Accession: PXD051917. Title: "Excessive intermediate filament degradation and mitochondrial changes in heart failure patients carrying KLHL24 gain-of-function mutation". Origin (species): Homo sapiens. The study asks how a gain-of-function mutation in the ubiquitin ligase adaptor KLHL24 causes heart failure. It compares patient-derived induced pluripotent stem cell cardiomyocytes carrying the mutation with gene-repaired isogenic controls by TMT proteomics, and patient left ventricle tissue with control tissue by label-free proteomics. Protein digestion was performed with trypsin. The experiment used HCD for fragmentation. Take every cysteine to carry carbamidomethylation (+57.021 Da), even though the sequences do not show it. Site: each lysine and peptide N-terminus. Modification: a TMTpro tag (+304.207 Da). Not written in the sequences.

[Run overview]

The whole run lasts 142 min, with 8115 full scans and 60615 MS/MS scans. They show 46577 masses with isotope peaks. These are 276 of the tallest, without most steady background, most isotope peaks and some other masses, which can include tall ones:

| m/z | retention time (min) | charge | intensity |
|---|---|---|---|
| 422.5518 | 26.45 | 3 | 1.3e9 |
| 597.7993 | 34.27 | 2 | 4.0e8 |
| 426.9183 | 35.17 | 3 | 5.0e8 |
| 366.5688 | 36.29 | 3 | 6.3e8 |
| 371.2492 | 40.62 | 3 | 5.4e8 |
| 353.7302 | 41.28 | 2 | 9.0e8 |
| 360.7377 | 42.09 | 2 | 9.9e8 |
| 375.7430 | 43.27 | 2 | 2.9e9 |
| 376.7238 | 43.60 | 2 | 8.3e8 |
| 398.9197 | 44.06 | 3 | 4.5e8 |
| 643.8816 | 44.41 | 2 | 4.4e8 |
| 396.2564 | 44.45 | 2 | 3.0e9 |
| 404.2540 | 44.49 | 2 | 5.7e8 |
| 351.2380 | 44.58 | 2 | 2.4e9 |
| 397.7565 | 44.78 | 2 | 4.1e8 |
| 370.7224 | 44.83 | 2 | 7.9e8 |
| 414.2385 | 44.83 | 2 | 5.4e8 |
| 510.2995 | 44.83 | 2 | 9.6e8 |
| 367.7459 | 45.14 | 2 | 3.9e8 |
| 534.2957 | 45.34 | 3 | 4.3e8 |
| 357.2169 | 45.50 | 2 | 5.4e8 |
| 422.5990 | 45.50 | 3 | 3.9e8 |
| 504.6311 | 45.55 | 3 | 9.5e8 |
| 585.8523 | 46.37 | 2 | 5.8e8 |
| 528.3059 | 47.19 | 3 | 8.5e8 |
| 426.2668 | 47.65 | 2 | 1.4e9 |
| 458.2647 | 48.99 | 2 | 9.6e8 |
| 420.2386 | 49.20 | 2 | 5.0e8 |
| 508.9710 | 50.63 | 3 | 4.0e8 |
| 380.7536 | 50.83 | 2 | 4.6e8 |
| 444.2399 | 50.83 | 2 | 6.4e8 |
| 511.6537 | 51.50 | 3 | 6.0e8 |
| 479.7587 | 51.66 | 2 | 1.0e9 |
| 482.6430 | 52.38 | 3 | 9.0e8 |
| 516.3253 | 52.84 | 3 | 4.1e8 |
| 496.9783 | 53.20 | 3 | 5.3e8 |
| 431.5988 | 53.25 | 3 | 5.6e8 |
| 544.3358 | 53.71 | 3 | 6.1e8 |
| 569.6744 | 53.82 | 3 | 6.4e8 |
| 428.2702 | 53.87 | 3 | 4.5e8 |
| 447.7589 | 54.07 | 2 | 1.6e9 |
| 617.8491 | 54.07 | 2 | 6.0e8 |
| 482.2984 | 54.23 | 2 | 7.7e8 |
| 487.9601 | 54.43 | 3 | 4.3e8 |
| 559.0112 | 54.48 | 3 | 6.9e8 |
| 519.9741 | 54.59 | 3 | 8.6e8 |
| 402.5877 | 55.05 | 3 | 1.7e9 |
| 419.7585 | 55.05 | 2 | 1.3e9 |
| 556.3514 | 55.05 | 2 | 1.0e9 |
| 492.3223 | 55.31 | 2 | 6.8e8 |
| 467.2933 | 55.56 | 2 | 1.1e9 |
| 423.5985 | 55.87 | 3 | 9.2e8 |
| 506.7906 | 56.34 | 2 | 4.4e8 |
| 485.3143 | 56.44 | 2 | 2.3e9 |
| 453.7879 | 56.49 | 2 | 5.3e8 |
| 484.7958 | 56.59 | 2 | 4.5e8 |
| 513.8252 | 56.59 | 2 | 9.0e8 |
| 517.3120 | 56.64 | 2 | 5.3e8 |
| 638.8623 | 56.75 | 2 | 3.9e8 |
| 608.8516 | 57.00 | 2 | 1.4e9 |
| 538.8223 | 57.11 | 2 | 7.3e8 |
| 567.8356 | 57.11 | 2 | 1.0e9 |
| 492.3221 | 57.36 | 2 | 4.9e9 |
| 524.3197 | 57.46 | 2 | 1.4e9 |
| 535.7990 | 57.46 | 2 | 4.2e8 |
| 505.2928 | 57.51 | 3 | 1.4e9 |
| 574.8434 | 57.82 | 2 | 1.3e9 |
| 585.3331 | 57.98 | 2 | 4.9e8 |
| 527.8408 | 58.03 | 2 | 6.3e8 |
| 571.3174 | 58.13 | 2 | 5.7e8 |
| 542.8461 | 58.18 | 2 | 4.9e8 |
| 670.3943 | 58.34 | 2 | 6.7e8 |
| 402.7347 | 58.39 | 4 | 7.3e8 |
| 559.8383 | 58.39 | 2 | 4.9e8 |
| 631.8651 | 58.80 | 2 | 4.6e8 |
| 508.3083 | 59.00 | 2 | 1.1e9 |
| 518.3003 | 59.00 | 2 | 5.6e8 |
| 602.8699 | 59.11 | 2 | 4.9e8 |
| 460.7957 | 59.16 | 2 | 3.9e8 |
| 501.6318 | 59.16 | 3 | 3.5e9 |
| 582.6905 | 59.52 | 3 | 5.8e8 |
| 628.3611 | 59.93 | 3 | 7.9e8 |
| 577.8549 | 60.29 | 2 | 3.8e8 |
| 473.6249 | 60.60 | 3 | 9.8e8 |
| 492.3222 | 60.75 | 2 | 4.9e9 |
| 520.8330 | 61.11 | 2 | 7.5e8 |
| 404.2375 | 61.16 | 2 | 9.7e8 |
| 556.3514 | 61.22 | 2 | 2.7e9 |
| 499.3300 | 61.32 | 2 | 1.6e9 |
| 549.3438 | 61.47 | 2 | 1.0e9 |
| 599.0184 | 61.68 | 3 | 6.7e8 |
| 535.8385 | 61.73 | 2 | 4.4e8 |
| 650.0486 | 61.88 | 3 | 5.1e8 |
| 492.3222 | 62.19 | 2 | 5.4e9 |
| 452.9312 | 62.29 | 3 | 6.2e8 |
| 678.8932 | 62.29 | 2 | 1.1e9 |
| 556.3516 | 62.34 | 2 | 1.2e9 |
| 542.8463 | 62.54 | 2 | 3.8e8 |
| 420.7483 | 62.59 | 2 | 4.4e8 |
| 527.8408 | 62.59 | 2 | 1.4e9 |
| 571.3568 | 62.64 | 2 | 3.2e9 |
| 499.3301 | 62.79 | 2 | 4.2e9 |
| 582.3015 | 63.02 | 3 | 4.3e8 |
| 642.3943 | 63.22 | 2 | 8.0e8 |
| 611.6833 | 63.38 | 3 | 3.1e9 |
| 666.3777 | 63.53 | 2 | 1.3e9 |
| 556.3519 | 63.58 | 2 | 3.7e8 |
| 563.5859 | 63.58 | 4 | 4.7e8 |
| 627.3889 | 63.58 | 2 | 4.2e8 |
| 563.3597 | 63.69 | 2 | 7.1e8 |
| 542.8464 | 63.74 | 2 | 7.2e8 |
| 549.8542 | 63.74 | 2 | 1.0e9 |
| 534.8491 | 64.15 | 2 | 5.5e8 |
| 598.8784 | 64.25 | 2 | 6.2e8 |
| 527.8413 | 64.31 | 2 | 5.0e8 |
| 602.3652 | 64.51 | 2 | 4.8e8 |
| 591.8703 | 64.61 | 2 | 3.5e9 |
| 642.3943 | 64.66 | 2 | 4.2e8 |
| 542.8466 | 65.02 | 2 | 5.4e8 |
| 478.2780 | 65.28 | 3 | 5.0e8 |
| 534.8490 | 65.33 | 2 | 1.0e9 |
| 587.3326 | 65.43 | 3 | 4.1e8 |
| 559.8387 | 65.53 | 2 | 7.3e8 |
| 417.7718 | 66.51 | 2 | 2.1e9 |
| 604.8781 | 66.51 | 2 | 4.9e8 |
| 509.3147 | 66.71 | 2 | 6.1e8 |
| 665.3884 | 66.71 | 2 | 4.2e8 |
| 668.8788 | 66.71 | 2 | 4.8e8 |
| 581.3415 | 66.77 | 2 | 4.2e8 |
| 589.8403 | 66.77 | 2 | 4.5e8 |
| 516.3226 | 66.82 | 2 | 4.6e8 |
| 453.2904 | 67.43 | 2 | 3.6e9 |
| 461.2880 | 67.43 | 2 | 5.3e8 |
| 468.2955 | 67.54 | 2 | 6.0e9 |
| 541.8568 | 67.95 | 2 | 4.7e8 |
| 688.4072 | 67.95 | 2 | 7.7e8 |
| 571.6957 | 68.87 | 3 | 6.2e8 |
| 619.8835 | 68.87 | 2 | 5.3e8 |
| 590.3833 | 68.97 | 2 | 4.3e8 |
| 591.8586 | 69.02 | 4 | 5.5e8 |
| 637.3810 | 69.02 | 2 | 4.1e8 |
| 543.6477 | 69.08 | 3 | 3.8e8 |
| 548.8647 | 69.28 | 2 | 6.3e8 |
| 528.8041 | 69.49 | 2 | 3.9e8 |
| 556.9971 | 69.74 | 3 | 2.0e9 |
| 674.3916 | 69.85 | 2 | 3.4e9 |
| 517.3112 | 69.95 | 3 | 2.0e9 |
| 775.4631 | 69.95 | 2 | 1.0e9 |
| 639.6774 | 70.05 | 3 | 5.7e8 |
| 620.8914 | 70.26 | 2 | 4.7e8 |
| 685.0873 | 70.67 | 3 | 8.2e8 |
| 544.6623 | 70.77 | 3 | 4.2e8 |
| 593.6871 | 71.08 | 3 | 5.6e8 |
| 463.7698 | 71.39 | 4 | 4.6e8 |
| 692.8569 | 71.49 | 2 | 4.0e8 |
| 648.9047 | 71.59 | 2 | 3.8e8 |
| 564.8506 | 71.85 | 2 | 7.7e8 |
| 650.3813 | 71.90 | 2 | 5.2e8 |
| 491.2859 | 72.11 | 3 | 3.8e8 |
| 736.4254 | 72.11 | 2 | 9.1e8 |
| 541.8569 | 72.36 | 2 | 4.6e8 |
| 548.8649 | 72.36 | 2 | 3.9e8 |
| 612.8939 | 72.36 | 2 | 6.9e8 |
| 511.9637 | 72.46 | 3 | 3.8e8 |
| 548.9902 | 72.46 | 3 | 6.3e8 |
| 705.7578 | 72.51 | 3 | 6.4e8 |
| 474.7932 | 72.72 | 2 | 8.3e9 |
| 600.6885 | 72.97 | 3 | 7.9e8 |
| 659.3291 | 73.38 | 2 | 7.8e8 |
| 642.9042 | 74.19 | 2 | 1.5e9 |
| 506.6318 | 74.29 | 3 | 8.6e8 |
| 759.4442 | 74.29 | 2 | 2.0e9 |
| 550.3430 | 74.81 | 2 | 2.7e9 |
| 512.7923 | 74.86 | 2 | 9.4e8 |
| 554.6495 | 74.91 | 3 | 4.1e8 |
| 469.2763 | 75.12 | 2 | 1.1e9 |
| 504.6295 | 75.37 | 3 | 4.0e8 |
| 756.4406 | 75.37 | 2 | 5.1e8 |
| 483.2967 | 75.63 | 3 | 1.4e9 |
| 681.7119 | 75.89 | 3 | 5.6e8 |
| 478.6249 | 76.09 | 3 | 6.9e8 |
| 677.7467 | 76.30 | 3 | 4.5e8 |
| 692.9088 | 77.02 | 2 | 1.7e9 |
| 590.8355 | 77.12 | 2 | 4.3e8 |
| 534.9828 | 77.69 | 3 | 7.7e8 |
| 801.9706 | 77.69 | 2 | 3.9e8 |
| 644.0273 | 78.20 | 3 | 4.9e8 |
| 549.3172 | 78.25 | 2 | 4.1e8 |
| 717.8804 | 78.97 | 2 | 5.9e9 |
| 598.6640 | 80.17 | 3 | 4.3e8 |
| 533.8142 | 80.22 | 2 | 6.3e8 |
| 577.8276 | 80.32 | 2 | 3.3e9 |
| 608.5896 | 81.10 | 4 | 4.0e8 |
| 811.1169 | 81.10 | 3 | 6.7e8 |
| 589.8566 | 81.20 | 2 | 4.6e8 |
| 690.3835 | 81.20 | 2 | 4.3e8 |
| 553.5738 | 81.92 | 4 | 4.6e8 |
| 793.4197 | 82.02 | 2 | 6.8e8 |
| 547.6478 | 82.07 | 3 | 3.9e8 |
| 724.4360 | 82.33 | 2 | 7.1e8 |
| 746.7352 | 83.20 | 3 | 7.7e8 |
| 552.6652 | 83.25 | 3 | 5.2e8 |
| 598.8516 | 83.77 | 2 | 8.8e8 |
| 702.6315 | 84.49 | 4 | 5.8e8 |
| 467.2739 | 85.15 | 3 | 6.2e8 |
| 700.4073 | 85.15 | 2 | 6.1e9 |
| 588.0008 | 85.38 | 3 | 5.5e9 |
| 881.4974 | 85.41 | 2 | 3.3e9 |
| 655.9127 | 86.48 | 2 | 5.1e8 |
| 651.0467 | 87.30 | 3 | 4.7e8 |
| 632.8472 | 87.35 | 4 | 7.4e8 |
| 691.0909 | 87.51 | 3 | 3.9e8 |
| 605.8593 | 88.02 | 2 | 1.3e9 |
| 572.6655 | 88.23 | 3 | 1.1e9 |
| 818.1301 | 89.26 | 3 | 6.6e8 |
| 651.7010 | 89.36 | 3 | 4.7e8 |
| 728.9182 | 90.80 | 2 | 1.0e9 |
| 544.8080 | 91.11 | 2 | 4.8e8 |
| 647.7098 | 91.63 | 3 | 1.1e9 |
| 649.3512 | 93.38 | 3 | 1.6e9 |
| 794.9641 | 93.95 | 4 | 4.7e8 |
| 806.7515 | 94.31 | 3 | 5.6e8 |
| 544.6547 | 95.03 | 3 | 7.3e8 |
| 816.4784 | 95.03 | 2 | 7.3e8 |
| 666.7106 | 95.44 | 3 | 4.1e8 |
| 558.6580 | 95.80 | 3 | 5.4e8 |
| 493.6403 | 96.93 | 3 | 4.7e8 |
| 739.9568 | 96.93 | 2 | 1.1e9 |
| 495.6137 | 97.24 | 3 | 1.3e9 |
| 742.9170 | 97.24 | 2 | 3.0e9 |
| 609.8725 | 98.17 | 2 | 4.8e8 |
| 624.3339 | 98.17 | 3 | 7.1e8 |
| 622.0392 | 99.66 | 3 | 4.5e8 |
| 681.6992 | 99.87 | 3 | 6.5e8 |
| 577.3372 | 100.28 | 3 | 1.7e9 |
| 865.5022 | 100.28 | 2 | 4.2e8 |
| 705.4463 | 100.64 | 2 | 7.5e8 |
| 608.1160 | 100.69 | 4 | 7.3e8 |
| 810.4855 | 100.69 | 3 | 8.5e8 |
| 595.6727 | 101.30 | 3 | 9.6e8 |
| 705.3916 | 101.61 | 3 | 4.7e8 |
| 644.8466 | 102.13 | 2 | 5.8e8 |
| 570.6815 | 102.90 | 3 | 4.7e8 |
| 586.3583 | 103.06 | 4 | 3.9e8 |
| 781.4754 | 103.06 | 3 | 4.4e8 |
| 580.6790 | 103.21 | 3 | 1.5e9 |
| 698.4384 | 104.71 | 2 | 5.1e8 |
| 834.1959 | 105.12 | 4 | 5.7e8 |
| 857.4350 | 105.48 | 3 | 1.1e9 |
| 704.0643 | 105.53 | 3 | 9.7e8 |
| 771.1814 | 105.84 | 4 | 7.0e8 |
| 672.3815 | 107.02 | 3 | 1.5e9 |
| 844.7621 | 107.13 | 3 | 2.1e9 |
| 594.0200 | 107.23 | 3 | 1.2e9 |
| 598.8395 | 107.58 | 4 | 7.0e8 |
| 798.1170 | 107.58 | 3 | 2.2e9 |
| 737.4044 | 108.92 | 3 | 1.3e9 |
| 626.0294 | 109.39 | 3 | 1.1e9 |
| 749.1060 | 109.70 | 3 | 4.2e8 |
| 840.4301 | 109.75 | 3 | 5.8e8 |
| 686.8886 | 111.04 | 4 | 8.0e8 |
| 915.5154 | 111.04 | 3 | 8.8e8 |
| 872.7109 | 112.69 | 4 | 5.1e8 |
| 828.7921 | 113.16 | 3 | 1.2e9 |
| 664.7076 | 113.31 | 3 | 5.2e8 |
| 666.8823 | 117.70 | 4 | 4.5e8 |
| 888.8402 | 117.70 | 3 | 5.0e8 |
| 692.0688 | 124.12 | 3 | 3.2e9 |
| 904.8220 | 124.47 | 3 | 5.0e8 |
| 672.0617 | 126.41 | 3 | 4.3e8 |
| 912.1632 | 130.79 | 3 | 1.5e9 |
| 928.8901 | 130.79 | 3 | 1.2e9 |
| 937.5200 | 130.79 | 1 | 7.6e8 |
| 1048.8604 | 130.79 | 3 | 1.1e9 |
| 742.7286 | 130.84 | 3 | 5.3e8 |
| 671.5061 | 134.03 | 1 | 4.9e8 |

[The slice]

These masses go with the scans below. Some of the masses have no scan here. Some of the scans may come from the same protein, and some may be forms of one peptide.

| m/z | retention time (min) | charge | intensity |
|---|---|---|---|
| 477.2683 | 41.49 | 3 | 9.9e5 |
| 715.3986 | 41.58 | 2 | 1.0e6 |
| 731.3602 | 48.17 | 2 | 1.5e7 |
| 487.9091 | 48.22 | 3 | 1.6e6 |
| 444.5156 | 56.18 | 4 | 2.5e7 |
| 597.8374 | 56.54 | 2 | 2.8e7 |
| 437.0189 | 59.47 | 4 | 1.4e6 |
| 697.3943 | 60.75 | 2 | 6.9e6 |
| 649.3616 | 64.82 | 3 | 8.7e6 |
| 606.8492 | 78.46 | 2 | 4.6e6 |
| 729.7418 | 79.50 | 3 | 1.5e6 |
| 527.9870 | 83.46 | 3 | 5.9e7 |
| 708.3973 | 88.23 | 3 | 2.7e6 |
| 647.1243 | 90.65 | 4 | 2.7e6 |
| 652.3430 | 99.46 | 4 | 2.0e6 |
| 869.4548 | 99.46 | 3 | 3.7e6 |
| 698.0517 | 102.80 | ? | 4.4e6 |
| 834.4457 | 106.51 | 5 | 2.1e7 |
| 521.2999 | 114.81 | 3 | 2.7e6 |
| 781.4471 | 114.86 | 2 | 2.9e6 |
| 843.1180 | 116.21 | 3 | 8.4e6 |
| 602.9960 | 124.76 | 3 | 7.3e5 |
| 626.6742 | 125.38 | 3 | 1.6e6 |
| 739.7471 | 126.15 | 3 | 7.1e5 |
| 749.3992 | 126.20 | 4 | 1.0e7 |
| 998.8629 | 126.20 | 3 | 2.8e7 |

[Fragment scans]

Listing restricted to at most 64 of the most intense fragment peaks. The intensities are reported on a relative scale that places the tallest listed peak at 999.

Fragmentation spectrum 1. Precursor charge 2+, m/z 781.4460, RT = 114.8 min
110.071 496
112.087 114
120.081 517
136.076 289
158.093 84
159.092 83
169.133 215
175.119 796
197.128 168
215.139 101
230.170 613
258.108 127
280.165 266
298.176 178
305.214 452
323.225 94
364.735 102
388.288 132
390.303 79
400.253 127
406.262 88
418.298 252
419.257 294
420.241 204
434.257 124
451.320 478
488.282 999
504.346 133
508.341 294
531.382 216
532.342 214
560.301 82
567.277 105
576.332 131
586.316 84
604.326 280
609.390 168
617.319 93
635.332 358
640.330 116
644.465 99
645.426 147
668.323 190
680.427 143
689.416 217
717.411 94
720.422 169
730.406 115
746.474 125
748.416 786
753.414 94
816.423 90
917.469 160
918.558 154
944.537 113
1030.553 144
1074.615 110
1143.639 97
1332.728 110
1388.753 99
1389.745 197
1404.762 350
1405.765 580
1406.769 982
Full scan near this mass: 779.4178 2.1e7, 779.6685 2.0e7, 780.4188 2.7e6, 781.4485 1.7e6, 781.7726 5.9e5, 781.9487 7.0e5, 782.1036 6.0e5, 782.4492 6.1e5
What each peak is: 175.119 y1, 488.282 y4, 816.423 y8, 917.469 y9, 1030.553 y10, 1143.639 y11, 419.257 b1, 532.342 b2, 645.426 b3, 746.474 b4, 1074.615 b8, 158.093 y1-NH3, 504.346 a2, 258.108 internal AAD, 112.087 imm(R-NH3), 305.214 whole tag
Possible sequences:
  NLLTAAADAIER (prob. 99%)

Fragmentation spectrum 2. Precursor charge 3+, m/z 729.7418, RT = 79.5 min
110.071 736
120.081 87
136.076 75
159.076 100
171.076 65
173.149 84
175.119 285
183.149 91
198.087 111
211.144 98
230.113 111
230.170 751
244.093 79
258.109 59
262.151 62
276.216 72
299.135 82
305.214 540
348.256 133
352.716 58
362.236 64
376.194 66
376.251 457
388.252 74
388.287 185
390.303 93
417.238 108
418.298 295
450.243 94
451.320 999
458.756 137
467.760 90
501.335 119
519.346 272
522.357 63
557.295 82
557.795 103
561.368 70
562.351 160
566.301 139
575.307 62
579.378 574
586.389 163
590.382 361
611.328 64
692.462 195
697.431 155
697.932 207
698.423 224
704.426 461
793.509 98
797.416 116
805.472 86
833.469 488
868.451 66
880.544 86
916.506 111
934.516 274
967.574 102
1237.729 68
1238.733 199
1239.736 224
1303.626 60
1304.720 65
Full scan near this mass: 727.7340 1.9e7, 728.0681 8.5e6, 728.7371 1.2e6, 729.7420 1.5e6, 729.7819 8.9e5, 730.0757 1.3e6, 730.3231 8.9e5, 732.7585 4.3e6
What each peak is: 451.320 y1, 579.378 y2, 692.462 y3, 793.509 y4, 880.544 y5, 967.574 y6, 418.298 b1, 519.346 b2, 590.382 b3, 704.426 b4, 833.469 b5, 934.516 b6, 561.368 y2-H2O, 562.351 y2-NH3, 388.252 y4-H2O^2+, 501.335 b2-H2O, 916.506 b6-H2O, 390.303 a1, 805.472 a5, 159.076 internal SA, 230.113 internal TQ, 244.093 internal NE, 305.214 whole tag
Possible sequences:
  LTANETQSASSTLQK (prob. 99%)

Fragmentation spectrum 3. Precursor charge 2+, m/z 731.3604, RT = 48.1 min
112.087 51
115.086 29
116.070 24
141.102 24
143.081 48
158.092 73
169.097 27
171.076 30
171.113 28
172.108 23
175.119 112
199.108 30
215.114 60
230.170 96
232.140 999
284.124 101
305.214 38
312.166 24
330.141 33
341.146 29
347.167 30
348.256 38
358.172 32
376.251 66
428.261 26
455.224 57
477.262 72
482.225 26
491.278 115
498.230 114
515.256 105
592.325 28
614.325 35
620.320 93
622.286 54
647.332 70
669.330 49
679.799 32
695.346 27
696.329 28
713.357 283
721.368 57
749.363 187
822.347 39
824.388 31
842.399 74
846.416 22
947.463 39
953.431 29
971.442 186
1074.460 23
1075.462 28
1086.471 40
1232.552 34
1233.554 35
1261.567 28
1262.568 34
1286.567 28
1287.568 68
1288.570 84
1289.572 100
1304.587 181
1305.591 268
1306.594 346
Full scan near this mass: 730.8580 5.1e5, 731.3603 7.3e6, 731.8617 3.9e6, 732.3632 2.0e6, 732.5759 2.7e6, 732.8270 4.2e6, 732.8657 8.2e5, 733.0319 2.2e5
What each peak is: 175.119 y1, 232.140 y2, 347.167 y3, 515.256 y5, 713.357 y7, 842.399 y8, 971.442 y9, 1086.471 y10, 376.251 b1, 491.278 b2, 620.320 b3, 749.363 b4, 846.416 b5, 947.463 b6, 158.092 y1-NH3, 215.114 y2-NH3, 330.141 y3-NH3, 498.230 y5-NH3, 695.346 y7-H2O, 696.329 y7-NH3, 824.388 y8-H2O, 953.431 y9-H2O, 348.256 a1, 592.325 a3, 721.368 a4, 141.102 internal PA-CO, 169.097 internal PA, 171.113 internal PT-CO, 199.108 internal PT, 284.124 internal PAD, 341.146 internal PADG, 482.225 internal PTPAD, 112.087 imm(R-NH3), 305.214 whole tag
Possible sequences:
  ADEEPTPADGR (prob. 99%)

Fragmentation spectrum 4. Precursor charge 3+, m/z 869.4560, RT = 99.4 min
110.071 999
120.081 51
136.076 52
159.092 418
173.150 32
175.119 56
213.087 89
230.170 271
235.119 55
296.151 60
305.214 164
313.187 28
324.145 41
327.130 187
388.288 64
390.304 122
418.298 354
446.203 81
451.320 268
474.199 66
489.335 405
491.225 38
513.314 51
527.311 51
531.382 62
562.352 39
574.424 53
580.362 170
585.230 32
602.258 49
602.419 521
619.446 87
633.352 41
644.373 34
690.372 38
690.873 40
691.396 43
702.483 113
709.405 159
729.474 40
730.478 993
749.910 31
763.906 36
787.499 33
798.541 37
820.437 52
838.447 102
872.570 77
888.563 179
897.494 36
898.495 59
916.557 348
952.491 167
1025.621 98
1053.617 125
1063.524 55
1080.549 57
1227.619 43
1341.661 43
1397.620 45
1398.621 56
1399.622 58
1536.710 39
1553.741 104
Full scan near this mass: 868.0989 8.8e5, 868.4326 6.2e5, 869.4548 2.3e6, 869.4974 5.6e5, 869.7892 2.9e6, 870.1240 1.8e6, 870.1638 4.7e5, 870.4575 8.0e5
What each peak is: 451.320 y1, 580.362 y2, 709.405 y3, 838.447 y4, 952.491 y5, 1080.549 y6, 1227.619 y7, 1341.661 y8, 1553.741 y10, 418.298 b1, 489.335 b2, 602.419 b3, 730.478 b4, 916.557 b5, 1053.617 b6, 527.311 b6^2+, 633.352 b8^2+, 690.372 b9^2+, 763.906 b10^2+, 562.352 y2-H2O, 691.396 y3-H2O, 820.437 y4-H2O, 1063.524 y6-NH3, 1536.710 y10-NH3, 390.304 a1, 574.424 a3, 702.483 a4, 888.563 a5, 1025.621 a6, 213.087 internal PD, 235.119 internal HP, 296.151 internal WH-CO, 313.187 internal ALQ, 324.145 internal WH, 327.130 internal PDN, 474.199 internal PDNF, 602.258 internal PDNFQ, 110.071 imm(H), 120.081 imm(F), 159.092 imm(W), 305.214 whole tag, 690.873 b9^2+ iso1
Possible sequences:
  LALQWHPDNFQNEEEK (prob. 99%)

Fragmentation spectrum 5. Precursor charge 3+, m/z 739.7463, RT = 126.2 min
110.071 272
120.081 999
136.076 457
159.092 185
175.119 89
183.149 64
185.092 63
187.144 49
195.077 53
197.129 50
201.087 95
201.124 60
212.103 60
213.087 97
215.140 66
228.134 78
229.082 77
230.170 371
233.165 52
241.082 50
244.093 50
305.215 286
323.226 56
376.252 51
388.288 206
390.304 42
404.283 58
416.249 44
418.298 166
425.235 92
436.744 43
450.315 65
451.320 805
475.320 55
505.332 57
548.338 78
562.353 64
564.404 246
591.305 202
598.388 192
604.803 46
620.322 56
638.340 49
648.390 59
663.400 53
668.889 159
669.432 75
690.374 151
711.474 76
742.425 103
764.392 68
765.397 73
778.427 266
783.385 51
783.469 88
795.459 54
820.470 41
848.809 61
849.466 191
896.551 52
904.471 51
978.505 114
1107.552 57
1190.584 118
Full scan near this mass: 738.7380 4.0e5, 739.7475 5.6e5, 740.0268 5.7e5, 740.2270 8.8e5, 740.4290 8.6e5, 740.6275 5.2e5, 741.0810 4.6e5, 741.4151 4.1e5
What each peak is: 451.320 y1, 598.388 y2, 669.432 y3, 783.469 y4, 896.551 y5, 418.298 b1, 505.332 b2, 562.353 b3, 663.400 b4, 778.427 b5, 849.466 b6, 978.505 b7, 1107.552 b8, 1190.584 b9-H2O, 390.304 a1, 187.144 internal TI-CO, 197.129 internal TI-H2O, 201.087 internal AE, 215.140 internal TI, 228.134 internal LN, 120.081 imm(F), 305.215 whole tag
Possible sequences:
  LSGTDAEETILNAFK (prob. 99%)

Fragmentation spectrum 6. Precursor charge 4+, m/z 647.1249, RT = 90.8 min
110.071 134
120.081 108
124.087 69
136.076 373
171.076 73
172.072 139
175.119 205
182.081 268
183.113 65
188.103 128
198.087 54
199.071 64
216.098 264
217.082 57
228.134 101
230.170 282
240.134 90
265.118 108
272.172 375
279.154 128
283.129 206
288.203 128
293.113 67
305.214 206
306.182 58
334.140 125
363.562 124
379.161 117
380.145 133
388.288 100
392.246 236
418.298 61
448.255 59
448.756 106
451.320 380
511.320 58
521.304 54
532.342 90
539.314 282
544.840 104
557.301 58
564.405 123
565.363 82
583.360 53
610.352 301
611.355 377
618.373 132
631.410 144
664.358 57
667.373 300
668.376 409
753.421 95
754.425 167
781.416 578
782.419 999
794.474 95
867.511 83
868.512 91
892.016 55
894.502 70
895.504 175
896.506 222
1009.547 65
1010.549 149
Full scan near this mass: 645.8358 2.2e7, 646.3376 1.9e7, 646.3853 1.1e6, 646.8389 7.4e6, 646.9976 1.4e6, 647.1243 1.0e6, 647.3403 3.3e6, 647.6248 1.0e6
What each peak is: 451.320 y1, 564.405 y2, 557.301 b2, 279.154 b2^2+, 544.840 b4^2+, 363.562 b4^3+, 618.373 b5^2+, 894.502 b11-H2O^2+, 110.071 imm(H), 120.081 imm(F), 305.214 whole tag
Possible sequences:
  HDVKFPLDSTGSELK (prob. 90%)

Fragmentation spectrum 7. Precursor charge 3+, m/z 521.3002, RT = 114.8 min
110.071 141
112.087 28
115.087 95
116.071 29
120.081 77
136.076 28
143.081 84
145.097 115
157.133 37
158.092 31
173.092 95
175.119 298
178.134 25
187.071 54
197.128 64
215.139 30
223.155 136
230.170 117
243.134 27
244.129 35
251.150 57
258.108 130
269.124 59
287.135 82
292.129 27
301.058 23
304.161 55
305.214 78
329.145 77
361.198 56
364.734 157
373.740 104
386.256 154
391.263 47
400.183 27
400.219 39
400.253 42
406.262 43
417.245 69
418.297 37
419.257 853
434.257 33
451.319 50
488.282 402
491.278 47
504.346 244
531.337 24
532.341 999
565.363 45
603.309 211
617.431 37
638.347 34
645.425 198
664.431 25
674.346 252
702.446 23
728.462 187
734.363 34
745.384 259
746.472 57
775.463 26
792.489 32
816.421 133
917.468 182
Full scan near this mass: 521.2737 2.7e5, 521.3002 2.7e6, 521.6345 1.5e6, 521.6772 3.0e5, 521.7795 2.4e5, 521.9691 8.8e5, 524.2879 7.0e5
Same neutral mass as scan 1, at another charge and at about the same time. Recurring here: scan 1's b1, b2, b3, b4, y1, y4, y8 and y9.
What each peak is: 175.119 y1, 304.161 y2, 417.245 y3, 488.282 y4, 603.309 y5, 674.346 y6, 745.384 y7, 816.421 y8, 917.468 y9, 419.257 b1, 532.341 b2, 645.425 b3, 746.472 b4, 158.092 y1-NH3, 287.135 y2-NH3, 400.219 y3-NH3, 728.462 b4-H2O, 391.263 a1, 504.346 a2, 617.431 a3, 115.087 internal AA-CO, 143.081 internal AA, 145.097 internal TA-CO, 173.092 internal TA, 187.071 internal AD, 197.128 internal LT-H2O, 215.139 internal LT, 243.134 internal IE, 244.129 internal TAA, 258.108 internal AAD, 329.145 internal AAAD, 112.087 imm(R-NH3), 305.214 whole tag
Possible sequences:
  NLLTAAADAIER (prob. 99%)

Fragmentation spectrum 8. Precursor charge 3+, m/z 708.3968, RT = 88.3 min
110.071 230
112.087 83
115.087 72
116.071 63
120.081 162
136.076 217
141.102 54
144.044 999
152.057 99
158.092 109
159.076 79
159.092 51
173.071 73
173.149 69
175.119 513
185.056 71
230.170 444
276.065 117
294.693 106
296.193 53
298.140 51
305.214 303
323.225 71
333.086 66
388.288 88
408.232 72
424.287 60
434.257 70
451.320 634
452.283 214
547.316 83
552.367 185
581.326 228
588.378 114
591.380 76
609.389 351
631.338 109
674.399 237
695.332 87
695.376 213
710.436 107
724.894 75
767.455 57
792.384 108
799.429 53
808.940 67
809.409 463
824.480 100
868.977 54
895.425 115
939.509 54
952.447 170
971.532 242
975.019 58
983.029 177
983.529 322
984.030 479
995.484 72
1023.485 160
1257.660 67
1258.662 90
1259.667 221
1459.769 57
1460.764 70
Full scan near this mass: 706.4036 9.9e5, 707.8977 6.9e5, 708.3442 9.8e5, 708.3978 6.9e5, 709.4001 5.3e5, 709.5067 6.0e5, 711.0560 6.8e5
What each peak is: 175.119 y1, 674.399 y6, 971.532 y9, 547.316 b2, 724.894 b10^2+, 808.940 b12^2+, 158.092 y1-NH3, 1459.769 y13-NH3, 112.087 imm(R-NH3), 120.081 imm(F), 136.076 imm(Y), 305.214 whole tag, 1460.764 y13-NH3 iso1
Possible sequences:
  NQVSYVRPAEPAFLAR isolated at M+1 (prob. 80%)

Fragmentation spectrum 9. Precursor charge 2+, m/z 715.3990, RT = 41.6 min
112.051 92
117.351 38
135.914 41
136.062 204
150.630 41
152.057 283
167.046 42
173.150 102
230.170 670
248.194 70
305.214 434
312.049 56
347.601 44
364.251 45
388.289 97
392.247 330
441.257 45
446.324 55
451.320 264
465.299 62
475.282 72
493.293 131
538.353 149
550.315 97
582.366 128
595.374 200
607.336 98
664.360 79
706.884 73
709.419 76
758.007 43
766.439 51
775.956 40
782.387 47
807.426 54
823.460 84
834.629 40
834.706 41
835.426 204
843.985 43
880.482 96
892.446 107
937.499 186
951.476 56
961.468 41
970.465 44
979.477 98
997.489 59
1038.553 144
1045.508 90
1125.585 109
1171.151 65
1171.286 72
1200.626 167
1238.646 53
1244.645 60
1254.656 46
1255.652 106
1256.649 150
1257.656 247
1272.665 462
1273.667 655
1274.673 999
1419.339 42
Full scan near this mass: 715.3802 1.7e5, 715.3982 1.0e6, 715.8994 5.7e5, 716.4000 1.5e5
What each peak is: 451.320 y1, 538.353 y2, 595.374 y3, 709.419 y4, 766.439 y5, 823.460 y6, 880.482 y7, 937.499 y8, 1038.553 y9, 392.247 b1, 493.293 b2, 550.315 b3, 607.336 b4, 664.360 b5, 835.426 b7, 892.446 b8, 979.477 b9, 475.282 b2-H2O, 961.468 b9-H2O, 364.251 a1, 465.299 a2, 807.426 a7, 951.476 a9, 706.884 precursor-NH3^2+, 305.214 whole tag
Possible sequences:
  STGGGGNGSK (prob. 99%)

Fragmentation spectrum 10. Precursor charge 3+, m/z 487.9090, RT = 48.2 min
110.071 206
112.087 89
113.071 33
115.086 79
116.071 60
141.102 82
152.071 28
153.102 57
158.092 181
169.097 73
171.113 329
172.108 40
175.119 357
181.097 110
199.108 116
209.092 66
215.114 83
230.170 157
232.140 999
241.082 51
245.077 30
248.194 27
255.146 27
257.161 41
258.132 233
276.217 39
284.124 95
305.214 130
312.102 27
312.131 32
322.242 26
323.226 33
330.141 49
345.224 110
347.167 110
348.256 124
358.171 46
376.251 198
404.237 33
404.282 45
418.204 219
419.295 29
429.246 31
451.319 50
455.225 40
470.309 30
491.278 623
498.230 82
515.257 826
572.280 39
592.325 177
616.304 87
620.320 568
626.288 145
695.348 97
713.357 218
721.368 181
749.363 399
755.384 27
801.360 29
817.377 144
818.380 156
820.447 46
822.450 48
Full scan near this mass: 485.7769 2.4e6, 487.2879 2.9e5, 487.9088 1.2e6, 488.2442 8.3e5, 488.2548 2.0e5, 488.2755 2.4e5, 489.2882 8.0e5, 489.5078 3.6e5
The same neutral mass as scan 3, in a different charge state and at about the same time. Shared peaks include scan 3's b2, b3, b4, y1, y2, y3, y5 and y7.
What each peak is: 175.119 y1, 232.140 y2, 347.167 y3, 418.204 y4, 515.257 y5, 258.132 y5^2+, 616.304 y6, 713.357 y7, 376.251 b1, 491.278 b2, 620.320 b3, 749.363 b4, 158.092 y1-NH3, 215.114 y2-NH3, 330.141 y3-NH3, 498.230 y5-NH3, 695.348 y7-H2O, 348.256 a1, 592.325 a3, 721.368 a4, 141.102 internal PA-CO, 169.097 internal PA, 171.113 internal PT-CO, 181.097 internal PT-H2O, 199.108 internal PT, 245.077 internal DE, 284.124 internal PAD, 112.087 imm(R-NH3), 305.214 whole tag
Possible sequences:
  ADEEPTPADGR (prob. 99%)

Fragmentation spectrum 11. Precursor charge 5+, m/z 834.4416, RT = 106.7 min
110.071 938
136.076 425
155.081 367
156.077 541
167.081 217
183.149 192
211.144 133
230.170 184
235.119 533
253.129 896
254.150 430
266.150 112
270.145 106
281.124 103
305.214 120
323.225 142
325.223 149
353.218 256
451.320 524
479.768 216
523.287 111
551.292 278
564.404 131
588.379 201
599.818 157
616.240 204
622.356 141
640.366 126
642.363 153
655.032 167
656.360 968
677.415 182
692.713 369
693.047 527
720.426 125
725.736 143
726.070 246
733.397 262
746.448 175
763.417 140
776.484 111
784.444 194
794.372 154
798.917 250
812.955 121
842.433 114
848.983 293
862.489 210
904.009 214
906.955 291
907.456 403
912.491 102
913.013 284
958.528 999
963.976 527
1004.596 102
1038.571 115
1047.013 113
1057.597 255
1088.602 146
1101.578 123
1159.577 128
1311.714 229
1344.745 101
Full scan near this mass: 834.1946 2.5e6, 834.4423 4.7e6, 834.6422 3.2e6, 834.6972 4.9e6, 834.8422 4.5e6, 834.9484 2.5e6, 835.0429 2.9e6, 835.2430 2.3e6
What each peak is: 451.320 y1, 588.379 y2, 746.448 y4, 958.528 y6, 479.768 y6^2+, 1057.597 y7, 1344.745 y10, 848.983 y14^2+, 1101.578 b6, 551.292 b6^2+, 599.818 b7^2+, 1311.714 b8, 656.360 b8^2+, 733.397 b10^2+, 798.917 b11^2+, 842.433 b12^2+, 906.955 b13^2+, 963.976 b14^2+, 677.415 b3-H2O, 1047.013 b16-H2O^2+, 155.081 internal PG, 183.149 internal PL-CO, 211.144 internal PL, 235.119 internal PH, 254.150 internal VPG, 353.218 internal VPGV, 616.240 internal PGMSEN, 110.071 imm(H), 136.076 imm(Y), 305.214 whole tag, 907.456 b13^2+ iso1
Possible sequences:
  RPHDYQPLPGMSENPSVYVPGVVSTVVPDSAHK (prob. 90%)

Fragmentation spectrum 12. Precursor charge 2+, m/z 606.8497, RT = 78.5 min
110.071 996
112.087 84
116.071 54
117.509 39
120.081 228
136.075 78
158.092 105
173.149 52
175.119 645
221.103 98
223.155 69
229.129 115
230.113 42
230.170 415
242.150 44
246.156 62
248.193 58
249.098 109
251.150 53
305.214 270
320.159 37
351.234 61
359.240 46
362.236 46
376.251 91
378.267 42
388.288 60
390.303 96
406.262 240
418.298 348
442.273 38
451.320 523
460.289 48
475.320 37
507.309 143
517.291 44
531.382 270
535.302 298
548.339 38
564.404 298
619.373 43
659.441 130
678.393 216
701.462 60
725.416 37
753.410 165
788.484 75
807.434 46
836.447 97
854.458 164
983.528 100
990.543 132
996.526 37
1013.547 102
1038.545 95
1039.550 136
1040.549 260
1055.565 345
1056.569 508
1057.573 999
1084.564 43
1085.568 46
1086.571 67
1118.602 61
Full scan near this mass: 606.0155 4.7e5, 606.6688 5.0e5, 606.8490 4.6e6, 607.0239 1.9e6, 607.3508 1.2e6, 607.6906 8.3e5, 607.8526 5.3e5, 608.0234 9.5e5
What each peak is: 175.119 y1, 246.156 y2, 359.240 y3, 460.289 y4, 678.393 y6, 807.434 y7, 406.262 b1, 535.302 b2, 753.410 b4, 854.458 b5, 158.092 y1-NH3, 229.129 y2-NH3, 442.273 y4-H2O, 517.291 b2-H2O, 836.447 b5-H2O, 378.267 a1, 507.309 a2, 725.416 a4, 320.159 internal AFT, 112.087 imm(R-NH3), 120.081 imm(F), 305.214 whole tag
Possible sequences:
  TEAFTIAR (prob. 99%)

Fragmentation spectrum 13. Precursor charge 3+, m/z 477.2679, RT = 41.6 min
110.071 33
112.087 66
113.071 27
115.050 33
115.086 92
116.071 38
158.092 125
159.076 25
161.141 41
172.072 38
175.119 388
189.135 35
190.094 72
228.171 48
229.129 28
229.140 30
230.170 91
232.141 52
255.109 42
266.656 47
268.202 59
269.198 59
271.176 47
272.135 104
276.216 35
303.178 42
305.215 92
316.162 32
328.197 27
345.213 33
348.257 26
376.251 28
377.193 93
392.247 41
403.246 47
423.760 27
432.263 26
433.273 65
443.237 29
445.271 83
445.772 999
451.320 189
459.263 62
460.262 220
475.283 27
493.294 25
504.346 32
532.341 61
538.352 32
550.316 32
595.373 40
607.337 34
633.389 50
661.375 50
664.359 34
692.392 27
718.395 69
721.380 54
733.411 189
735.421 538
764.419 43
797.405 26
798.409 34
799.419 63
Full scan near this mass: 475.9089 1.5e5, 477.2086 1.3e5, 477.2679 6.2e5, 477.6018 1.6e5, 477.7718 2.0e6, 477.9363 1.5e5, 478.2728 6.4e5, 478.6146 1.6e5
The same neutral mass as scan 9, at another charge and at about the same time. Shared peaks include scan 9's b1, b2, b3, b4, b5, y1, y2 and y3.
What each peak is: 451.320 y1, 538.352 y2, 595.373 y3, 392.247 b1, 493.294 b2, 550.316 b3, 607.337 b4, 664.359 b5, 721.380 b6, 692.392 y4-NH3, 475.283 b2-H2O, 305.215 whole tag
Possible sequences:
  STGGGGNGSK (prob. 90%)

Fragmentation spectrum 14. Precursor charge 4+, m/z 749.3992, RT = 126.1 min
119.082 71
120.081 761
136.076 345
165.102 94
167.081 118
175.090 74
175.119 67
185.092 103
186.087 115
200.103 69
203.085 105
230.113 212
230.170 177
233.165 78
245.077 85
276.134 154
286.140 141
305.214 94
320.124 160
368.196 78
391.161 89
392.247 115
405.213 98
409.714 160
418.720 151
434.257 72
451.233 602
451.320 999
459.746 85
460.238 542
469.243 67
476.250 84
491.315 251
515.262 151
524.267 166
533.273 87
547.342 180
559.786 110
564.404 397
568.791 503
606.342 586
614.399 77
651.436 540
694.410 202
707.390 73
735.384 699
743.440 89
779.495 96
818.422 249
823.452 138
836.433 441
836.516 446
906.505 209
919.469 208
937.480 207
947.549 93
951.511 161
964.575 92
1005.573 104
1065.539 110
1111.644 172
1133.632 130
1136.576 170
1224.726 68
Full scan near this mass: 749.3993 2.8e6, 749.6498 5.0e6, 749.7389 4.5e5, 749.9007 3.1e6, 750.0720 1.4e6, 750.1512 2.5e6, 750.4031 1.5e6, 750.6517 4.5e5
What each peak is: 451.320 y1, 564.404 y2, 651.436 y3, 779.495 y4, 836.516 y5, 964.575 y6, 1111.644 y7, 1224.726 y8, 392.247 b1, 491.315 b2, 606.342 b3, 735.384 b4, 836.433 b5, 937.480 b6, 1065.539 b7, 1136.576 b8, 947.549 y6-NH3, 818.422 b5-H2O, 919.469 b6-H2O, 707.390 a4, 175.090 internal AM-CO, 186.087 internal QG, 200.103 internal QA, 203.085 internal AM, 230.113 internal TQ, 245.077 internal DE, 276.134 internal FQ, 286.140 internal DGI, 320.124 internal FDG, 391.161 internal AFDG, 120.081 imm(F), 305.214 whole tag
Possible sequences:
  SVDETTQAMAFDGIIFQGQSLK (prob. 99%)
Probably mixed in: ELFEQYGAVYEINVLR, 3+, precursor 749.74. Ions: 175.119 y1, 547.342 b2, 614.399 y5, 694.410 b3, 743.440 y6, 823.452 b4, 906.505 y7, 951.511 b5, 1005.573 y8, 1133.632 y10

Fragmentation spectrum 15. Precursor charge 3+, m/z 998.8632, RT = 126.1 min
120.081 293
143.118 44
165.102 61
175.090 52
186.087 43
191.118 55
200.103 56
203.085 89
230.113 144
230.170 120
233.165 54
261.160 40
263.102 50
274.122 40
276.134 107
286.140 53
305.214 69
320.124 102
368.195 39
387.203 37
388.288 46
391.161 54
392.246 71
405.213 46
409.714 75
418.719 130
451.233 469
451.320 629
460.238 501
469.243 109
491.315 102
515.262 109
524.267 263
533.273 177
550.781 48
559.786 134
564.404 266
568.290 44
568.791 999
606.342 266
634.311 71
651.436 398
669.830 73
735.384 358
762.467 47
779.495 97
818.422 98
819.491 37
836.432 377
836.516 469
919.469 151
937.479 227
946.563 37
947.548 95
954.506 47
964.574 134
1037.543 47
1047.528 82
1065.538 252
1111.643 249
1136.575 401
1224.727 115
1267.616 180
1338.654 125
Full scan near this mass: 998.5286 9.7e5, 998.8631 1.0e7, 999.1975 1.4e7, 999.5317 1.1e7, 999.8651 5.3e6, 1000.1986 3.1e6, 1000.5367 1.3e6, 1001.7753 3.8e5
Same neutral mass as scan 14, at another charge and at about the same time. Shared peaks include that scan's y1, y2, y3, y4, y5, y6, y7 and y8.
What each peak is: 451.320 y1, 564.404 y2, 651.436 y3, 779.495 y4, 836.516 y5, 964.574 y6, 1111.643 y7, 1224.727 y8, 392.246 b1, 491.315 b2, 606.342 b3, 735.384 b4, 836.432 b5, 937.479 b6, 1065.538 b7, 1136.575 b8, 1267.616 b9, 1338.654 b10, 762.467 y4-NH3, 819.491 y5-NH3, 946.563 y6-H2O, 947.548 y6-NH3, 818.422 b5-H2O, 919.469 b6-H2O, 1047.528 b7-H2O, 1037.543 a7, 175.090 internal AM-CO, 186.087 internal QG, 200.103 internal QA, 203.085 internal AM, 230.113 internal TQ, 233.165 internal IF-CO, 261.160 internal IF, 263.102 internal FD, 274.122 internal AMA, 276.134 internal FQ, 286.140 internal DGI, 320.124 internal FDG, 391.161 internal AFDG, 120.081 imm(F), 305.214 whole tag
Possible sequences:
  SVDETTQAMAFDGIIFQGQSLK (prob. 99%)

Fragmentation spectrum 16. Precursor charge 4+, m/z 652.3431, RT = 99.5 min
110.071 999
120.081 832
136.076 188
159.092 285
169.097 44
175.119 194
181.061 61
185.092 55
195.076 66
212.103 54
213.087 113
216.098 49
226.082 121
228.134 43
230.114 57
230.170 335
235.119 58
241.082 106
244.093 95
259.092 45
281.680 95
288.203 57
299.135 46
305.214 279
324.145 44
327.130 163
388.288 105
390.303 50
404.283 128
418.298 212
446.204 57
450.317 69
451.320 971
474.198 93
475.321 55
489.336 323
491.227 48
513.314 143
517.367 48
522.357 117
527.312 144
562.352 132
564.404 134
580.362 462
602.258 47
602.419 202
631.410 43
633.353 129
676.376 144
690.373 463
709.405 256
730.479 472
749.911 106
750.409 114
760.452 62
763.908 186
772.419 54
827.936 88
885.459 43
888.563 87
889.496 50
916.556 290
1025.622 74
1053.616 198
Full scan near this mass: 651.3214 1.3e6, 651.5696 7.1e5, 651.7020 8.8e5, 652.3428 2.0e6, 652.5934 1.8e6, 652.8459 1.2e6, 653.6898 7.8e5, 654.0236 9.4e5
The same neutral mass as scan 4, at another charge and at about the same time. Recurring here: scan 4's b6, b6^2+, b8^2+, b9^2+, b10^2+, y1, y2 and y3.
What each peak is: 451.320 y1, 580.362 y2, 709.405 y3, 418.298 b1, 489.336 b2, 602.419 b3, 730.479 b4, 916.556 b5, 1053.616 b6, 527.312 b6^2+, 633.353 b8^2+, 690.373 b9^2+, 763.908 b10^2+, 827.936 b11^2+, 562.352 y2-H2O, 281.680 y2-H2O^2+, 390.303 a1, 888.563 a5, 1025.622 a6, 185.092 internal PD-CO, 213.087 internal PD, 216.098 internal NE-CO, 226.082 internal NE-H2O, 235.119 internal HP, 241.082 internal EE-H2O, 244.093 internal NE, 259.092 internal EE, 324.145 internal WH, 327.130 internal PDN, 474.198 internal PDNF, 602.258 internal PDNFQ, 110.071 imm(H), 120.081 imm(F), 159.092 imm(W), 305.214 whole tag
Possible sequences:
  LALQWHPDNFQNEEEK (prob. 99%)

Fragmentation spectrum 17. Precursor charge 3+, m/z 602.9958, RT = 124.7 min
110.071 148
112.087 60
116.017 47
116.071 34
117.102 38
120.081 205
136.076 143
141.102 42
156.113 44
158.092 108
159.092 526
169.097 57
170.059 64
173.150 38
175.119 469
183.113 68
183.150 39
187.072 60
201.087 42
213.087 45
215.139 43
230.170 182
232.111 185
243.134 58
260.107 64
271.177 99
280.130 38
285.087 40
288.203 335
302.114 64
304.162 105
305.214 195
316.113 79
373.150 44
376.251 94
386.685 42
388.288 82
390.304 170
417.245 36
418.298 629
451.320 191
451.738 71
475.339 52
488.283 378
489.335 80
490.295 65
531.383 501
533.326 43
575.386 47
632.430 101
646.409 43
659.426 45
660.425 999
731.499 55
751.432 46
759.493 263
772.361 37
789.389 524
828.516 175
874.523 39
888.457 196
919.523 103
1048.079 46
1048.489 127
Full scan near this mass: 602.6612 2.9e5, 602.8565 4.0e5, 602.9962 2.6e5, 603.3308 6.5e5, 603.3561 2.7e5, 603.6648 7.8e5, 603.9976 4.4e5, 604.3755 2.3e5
What each peak is: 175.119 y1, 288.203 y2, 417.245 y3, 488.283 y4, 789.389 y6, 888.457 y7, 1048.489 y8, 418.298 b1, 531.383 b2, 660.425 b3, 759.493 b4, 919.523 b5, 158.092 y1-NH3, 271.177 y2-NH3, 772.361 y6-NH3, 386.685 y6-NH3^2+, 390.304 a1, 632.430 a3, 731.499 a4, 187.072 internal DA, 201.087 internal AE, 215.139 internal LE-CO, 232.111 internal VC-CO, 243.134 internal LE, 260.107 internal VC, 302.114 internal WD, 316.113 internal DAE, 373.150 internal WDA, 112.087 imm(R-NH3), 159.092 imm(W), 305.214 whole tag
Possible sequences:
  ILEVCVWDAELR (prob. 99%)

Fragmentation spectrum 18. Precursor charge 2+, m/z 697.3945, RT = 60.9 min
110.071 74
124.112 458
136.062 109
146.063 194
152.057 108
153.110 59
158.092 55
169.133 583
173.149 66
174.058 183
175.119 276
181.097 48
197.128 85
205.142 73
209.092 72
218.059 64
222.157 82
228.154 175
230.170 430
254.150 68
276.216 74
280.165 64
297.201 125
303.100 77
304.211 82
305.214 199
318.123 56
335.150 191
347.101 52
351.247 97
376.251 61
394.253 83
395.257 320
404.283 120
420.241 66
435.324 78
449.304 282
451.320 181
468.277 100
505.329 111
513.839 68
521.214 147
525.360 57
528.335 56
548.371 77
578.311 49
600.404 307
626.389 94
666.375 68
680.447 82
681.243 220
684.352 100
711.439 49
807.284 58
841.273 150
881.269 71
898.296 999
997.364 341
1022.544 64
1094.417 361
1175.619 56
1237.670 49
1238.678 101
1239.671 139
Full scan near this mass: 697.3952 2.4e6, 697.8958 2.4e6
What each peak is: 451.320 y1, 468.277 b1, 684.352 b3, 305.214 whole tag
Possible sequences:
  YTDATSK (prob. 85%)

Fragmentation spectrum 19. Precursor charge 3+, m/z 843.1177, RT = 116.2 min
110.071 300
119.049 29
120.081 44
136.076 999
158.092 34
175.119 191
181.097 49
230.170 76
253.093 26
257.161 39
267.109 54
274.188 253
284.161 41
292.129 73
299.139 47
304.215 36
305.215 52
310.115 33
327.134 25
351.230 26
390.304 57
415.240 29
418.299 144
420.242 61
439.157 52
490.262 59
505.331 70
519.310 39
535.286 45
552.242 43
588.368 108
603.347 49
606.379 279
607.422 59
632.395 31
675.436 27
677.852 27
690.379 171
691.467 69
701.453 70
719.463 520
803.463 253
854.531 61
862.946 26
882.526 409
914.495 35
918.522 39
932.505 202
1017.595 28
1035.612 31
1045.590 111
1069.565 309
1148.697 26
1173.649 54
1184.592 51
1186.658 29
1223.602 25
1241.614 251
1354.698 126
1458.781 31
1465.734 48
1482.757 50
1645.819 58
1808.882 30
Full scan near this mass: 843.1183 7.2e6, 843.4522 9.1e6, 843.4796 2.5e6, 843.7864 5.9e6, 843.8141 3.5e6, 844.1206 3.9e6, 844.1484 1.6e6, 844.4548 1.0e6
What each peak is: 175.119 y1, 274.188 y2, 490.262 y4, 603.347 y5, 690.379 y6, 803.463 y7, 932.505 y8, 1069.565 y9, 535.286 y9^2+, 1184.592 y10, 1241.614 y11, 1354.698 y12, 677.852 y12^2+, 1482.757 y13, 1645.819 y14, 1808.882 y15, 418.299 b1, 505.331 b2, 606.379 b3, 719.463 b4, 882.526 b5, 1045.590 b6, 1173.649 b7, 1458.781 b10, 862.946 b12^2+, 158.092 y1-NH3, 257.161 y2-NH3, 914.495 y8-H2O, 1223.602 y11-H2O, 1465.734 y13-NH3, 588.368 b3-H2O, 701.453 b4-H2O, 390.304 a1, 691.467 a4, 854.531 a5, 1017.595 a6, 253.093 internal DH, 267.109 internal HE, 292.129 internal YQ, 299.139 internal YY-CO, 310.115 internal GDH, 327.134 internal YY, 439.157 internal GDHE, 110.071 imm(H), 136.076 imm(Y), 305.215 whole tag
Possible sequences:
  ISTLYYQLGDHELSLSEVR (prob. 99%)
Probably mixed in: DVLGTGAFSEVILAEDKR, 3+, precursor 843.48. Ions: 519.310 b2, 607.422 y2, 632.395 b3, 918.522 b7, 1035.612 y6, 1148.697 y7

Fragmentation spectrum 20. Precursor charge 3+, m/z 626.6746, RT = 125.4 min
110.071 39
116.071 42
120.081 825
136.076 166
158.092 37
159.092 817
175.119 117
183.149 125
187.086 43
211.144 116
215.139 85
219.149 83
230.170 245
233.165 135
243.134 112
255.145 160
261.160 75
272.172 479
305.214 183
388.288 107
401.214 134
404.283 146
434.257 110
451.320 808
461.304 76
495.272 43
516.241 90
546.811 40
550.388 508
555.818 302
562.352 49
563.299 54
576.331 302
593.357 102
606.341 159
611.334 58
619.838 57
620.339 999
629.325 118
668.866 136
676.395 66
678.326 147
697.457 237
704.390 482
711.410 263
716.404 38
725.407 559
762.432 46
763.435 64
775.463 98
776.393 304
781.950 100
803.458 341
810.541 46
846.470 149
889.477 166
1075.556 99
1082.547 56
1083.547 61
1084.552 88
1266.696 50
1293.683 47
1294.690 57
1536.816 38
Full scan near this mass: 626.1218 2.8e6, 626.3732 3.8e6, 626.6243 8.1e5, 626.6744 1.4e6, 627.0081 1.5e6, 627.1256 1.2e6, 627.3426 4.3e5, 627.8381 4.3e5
What each peak is: 175.119 y1, 272.172 y2, 401.214 y3, 516.241 y4, 629.325 y5, 776.393 y6, 889.477 y7, 1075.556 y8, 404.283 b1, 461.304 b2, 576.331 b3, 704.390 b4, 803.458 b5, 158.092 y1-NH3, 255.145 y2-NH3, 676.395 a4, 775.463 a5, 120.081 imm(F), 159.092 imm(W), 305.214 whole tag
Possible sequences:
  VGDQVWLFIDEPR (prob. 99%)

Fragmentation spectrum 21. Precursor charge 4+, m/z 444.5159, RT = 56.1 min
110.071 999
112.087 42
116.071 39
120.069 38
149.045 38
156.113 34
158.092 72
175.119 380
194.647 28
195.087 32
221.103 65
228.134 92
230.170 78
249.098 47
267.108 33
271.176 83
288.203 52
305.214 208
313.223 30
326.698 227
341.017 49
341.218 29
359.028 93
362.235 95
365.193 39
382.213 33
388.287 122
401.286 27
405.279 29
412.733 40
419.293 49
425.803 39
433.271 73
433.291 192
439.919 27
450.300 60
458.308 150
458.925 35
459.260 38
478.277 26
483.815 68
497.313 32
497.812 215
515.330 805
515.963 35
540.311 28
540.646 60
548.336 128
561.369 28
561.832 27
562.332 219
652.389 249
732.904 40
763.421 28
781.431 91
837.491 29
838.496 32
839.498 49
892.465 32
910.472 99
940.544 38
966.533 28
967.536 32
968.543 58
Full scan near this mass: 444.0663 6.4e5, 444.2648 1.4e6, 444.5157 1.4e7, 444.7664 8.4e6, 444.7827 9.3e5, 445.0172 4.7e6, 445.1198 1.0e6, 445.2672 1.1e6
What each peak is: 175.119 y1, 288.203 y2, 401.286 y3, 458.308 y4, 515.330 y5, 652.389 y6, 326.698 y6^2+, 781.431 y7, 910.472 y8, 362.235 b1, 433.271 b2, 433.291 b3^2+, 497.812 b4^2+, 562.332 b5^2+, 439.919 b7^3+, 458.925 b8^3+, 158.092 y1-NH3, 271.176 y2-NH3, 763.421 y7-H2O, 382.213 y7-H2O^2+, 892.465 y8-H2O, 405.279 a2, 195.087 internal HG, 228.134 internal GGL, 249.098 internal EH-H2O, 267.108 internal EH, 341.218 internal GGLI, 365.193 internal HGGL, 110.071 imm(H), 112.087 imm(R-NH3), 305.214 whole tag, 459.260 b8^3+ iso1
Possible sequences:
  GAKEEHGGLIR (prob. 99%)

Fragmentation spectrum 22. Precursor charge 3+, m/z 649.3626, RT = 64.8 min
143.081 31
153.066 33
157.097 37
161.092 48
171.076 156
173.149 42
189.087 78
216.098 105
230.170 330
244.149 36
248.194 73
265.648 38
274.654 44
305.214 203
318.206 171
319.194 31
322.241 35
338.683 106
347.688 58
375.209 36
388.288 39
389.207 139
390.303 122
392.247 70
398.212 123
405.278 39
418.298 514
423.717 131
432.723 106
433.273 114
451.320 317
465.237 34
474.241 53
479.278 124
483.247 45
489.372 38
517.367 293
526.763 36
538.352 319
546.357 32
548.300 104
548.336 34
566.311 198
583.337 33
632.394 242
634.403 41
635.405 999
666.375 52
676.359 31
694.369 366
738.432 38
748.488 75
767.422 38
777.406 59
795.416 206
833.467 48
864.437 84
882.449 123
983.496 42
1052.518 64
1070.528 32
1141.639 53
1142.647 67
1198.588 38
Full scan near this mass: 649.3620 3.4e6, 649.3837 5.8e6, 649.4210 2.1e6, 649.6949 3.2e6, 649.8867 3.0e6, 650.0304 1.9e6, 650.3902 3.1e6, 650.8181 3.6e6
What each peak is: 451.320 y1, 538.352 y2, 635.405 y3, 318.206 y3^2+, 748.488 y4, 392.247 b1, 479.278 b2, 566.311 b3, 694.369 b4, 795.416 b5, 882.449 b6, 983.496 b7, 1070.528 b8, 1198.588 b9, 548.300 b3-H2O, 676.359 b4-H2O, 777.406 b5-H2O, 864.437 b6-H2O, 1052.518 b8-H2O, 666.375 a4, 767.422 a5, 161.092 internal TS-CO, 171.076 internal TS-H2O, 189.087 internal TS, 216.098 internal SQ, 305.214 whole tag
Possible sequences:
  SSSQTSTSQLPSK (prob. 99%)

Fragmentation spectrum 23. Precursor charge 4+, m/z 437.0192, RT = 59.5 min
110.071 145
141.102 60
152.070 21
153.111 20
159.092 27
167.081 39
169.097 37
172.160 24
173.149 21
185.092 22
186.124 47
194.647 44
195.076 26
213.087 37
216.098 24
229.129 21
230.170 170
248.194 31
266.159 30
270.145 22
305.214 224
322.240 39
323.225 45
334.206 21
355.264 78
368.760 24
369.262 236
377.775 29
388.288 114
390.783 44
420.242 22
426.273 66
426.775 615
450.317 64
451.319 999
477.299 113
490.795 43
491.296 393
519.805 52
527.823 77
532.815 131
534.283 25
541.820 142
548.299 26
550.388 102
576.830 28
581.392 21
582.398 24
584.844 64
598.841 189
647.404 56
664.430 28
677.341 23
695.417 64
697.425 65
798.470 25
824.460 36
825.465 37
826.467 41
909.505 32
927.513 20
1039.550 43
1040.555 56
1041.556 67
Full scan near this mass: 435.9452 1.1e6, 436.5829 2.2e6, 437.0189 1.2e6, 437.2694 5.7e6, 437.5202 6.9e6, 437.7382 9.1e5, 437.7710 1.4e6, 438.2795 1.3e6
What each peak is: 451.319 y1, 550.388 y2, 369.262 b1^2+, 426.775 b2^2+, 532.815 b4^2+, 305.214 whole tag
Possible sequences:
  KDPDMVK (prob. 50%)

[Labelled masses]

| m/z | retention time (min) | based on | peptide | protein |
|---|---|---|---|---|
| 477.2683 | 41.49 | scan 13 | STGGGGNGSK | DNAJC2 |
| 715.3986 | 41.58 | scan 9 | STGGGGNGSK | DNAJC2 |
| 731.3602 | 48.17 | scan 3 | ADEEPTPADGR | KIAA1143 |
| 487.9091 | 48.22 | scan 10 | ADEEPTPADGR | KIAA1143 |
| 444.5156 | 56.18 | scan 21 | GAKEEHGGLIR | U2AF2 |
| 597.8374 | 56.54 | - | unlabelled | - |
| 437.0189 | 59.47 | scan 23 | KDPDMVK (only a guess) | AARS1, if the peptide is right |
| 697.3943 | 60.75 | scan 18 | YTDATSK | DNAJC3 |
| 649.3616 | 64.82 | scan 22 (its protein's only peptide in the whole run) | SSSQTSTSQLPSK | CDKN2AIP (rests on one peptide) |
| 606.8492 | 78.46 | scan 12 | TEAFTIAR | ABCD1 |
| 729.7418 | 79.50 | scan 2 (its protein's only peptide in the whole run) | LTANETQSASSTLQK | MAP4K4 (rests on one peptide) |
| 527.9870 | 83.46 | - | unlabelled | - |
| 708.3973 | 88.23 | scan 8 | NQVSYVRPAEPAFLAR isolated at M+1 (uncertain) | KIAA1143, if the peptide is right |
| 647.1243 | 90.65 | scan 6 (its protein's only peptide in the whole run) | HDVKFPLDSTGSELK | UBFD1 (rests on one peptide) |
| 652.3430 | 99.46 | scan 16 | LALQWHPDNFQNEEEK | DNAJC3 |
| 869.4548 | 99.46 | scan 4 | LALQWHPDNFQNEEEK | DNAJC3 |
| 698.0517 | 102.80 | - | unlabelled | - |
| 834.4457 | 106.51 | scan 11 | RPHDYQPLPGMSENPSVYVPGVVSTVVPDSAHK | U2AF2 |
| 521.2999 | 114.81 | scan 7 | NLLTAAADAIER | ABCD1 |
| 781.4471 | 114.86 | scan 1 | NLLTAAADAIER | ABCD1 |
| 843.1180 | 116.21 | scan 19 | ISTLYYQLGDHELSLSEVR | DNAJC3 |
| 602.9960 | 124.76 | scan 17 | ILEVCVWDAELR | DNAJC3 |
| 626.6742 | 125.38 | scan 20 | VGDQVWLFIDEPR | AARS1 |
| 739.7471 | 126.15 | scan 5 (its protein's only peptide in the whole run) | LSGTDAEETILNAFK | MYL5 (rests on one peptide) |
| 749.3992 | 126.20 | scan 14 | SVDETTQAMAFDGIIFQGQSLK | U2AF2 |
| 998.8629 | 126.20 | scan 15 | SVDETTQAMAFDGIIFQGQSLK | U2AF2 |

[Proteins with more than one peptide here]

- Scans 1, 7 and 12: 2 peptides of ATP-binding cassette sub-family D member 1 (ABCD1, P33897). These scans cover residues 382-401 of its 745 residues.
- Scans 4, 16, 17, 18 and 19: 4 peptides of DnaJ homolog subfamily C member 3 (DNAJC3, Q13217). These scans cover residues 180-191, 228-246, 284-290 and 417-432 of its 504 residues.
- Scans 11, 14, 15 and 21: 3 peptides of Splicing factor U2AF 65 kDa subunit (U2AF2, P26368). These scans cover residues 68-78, 204-225 and 228-260 of its 475 residues.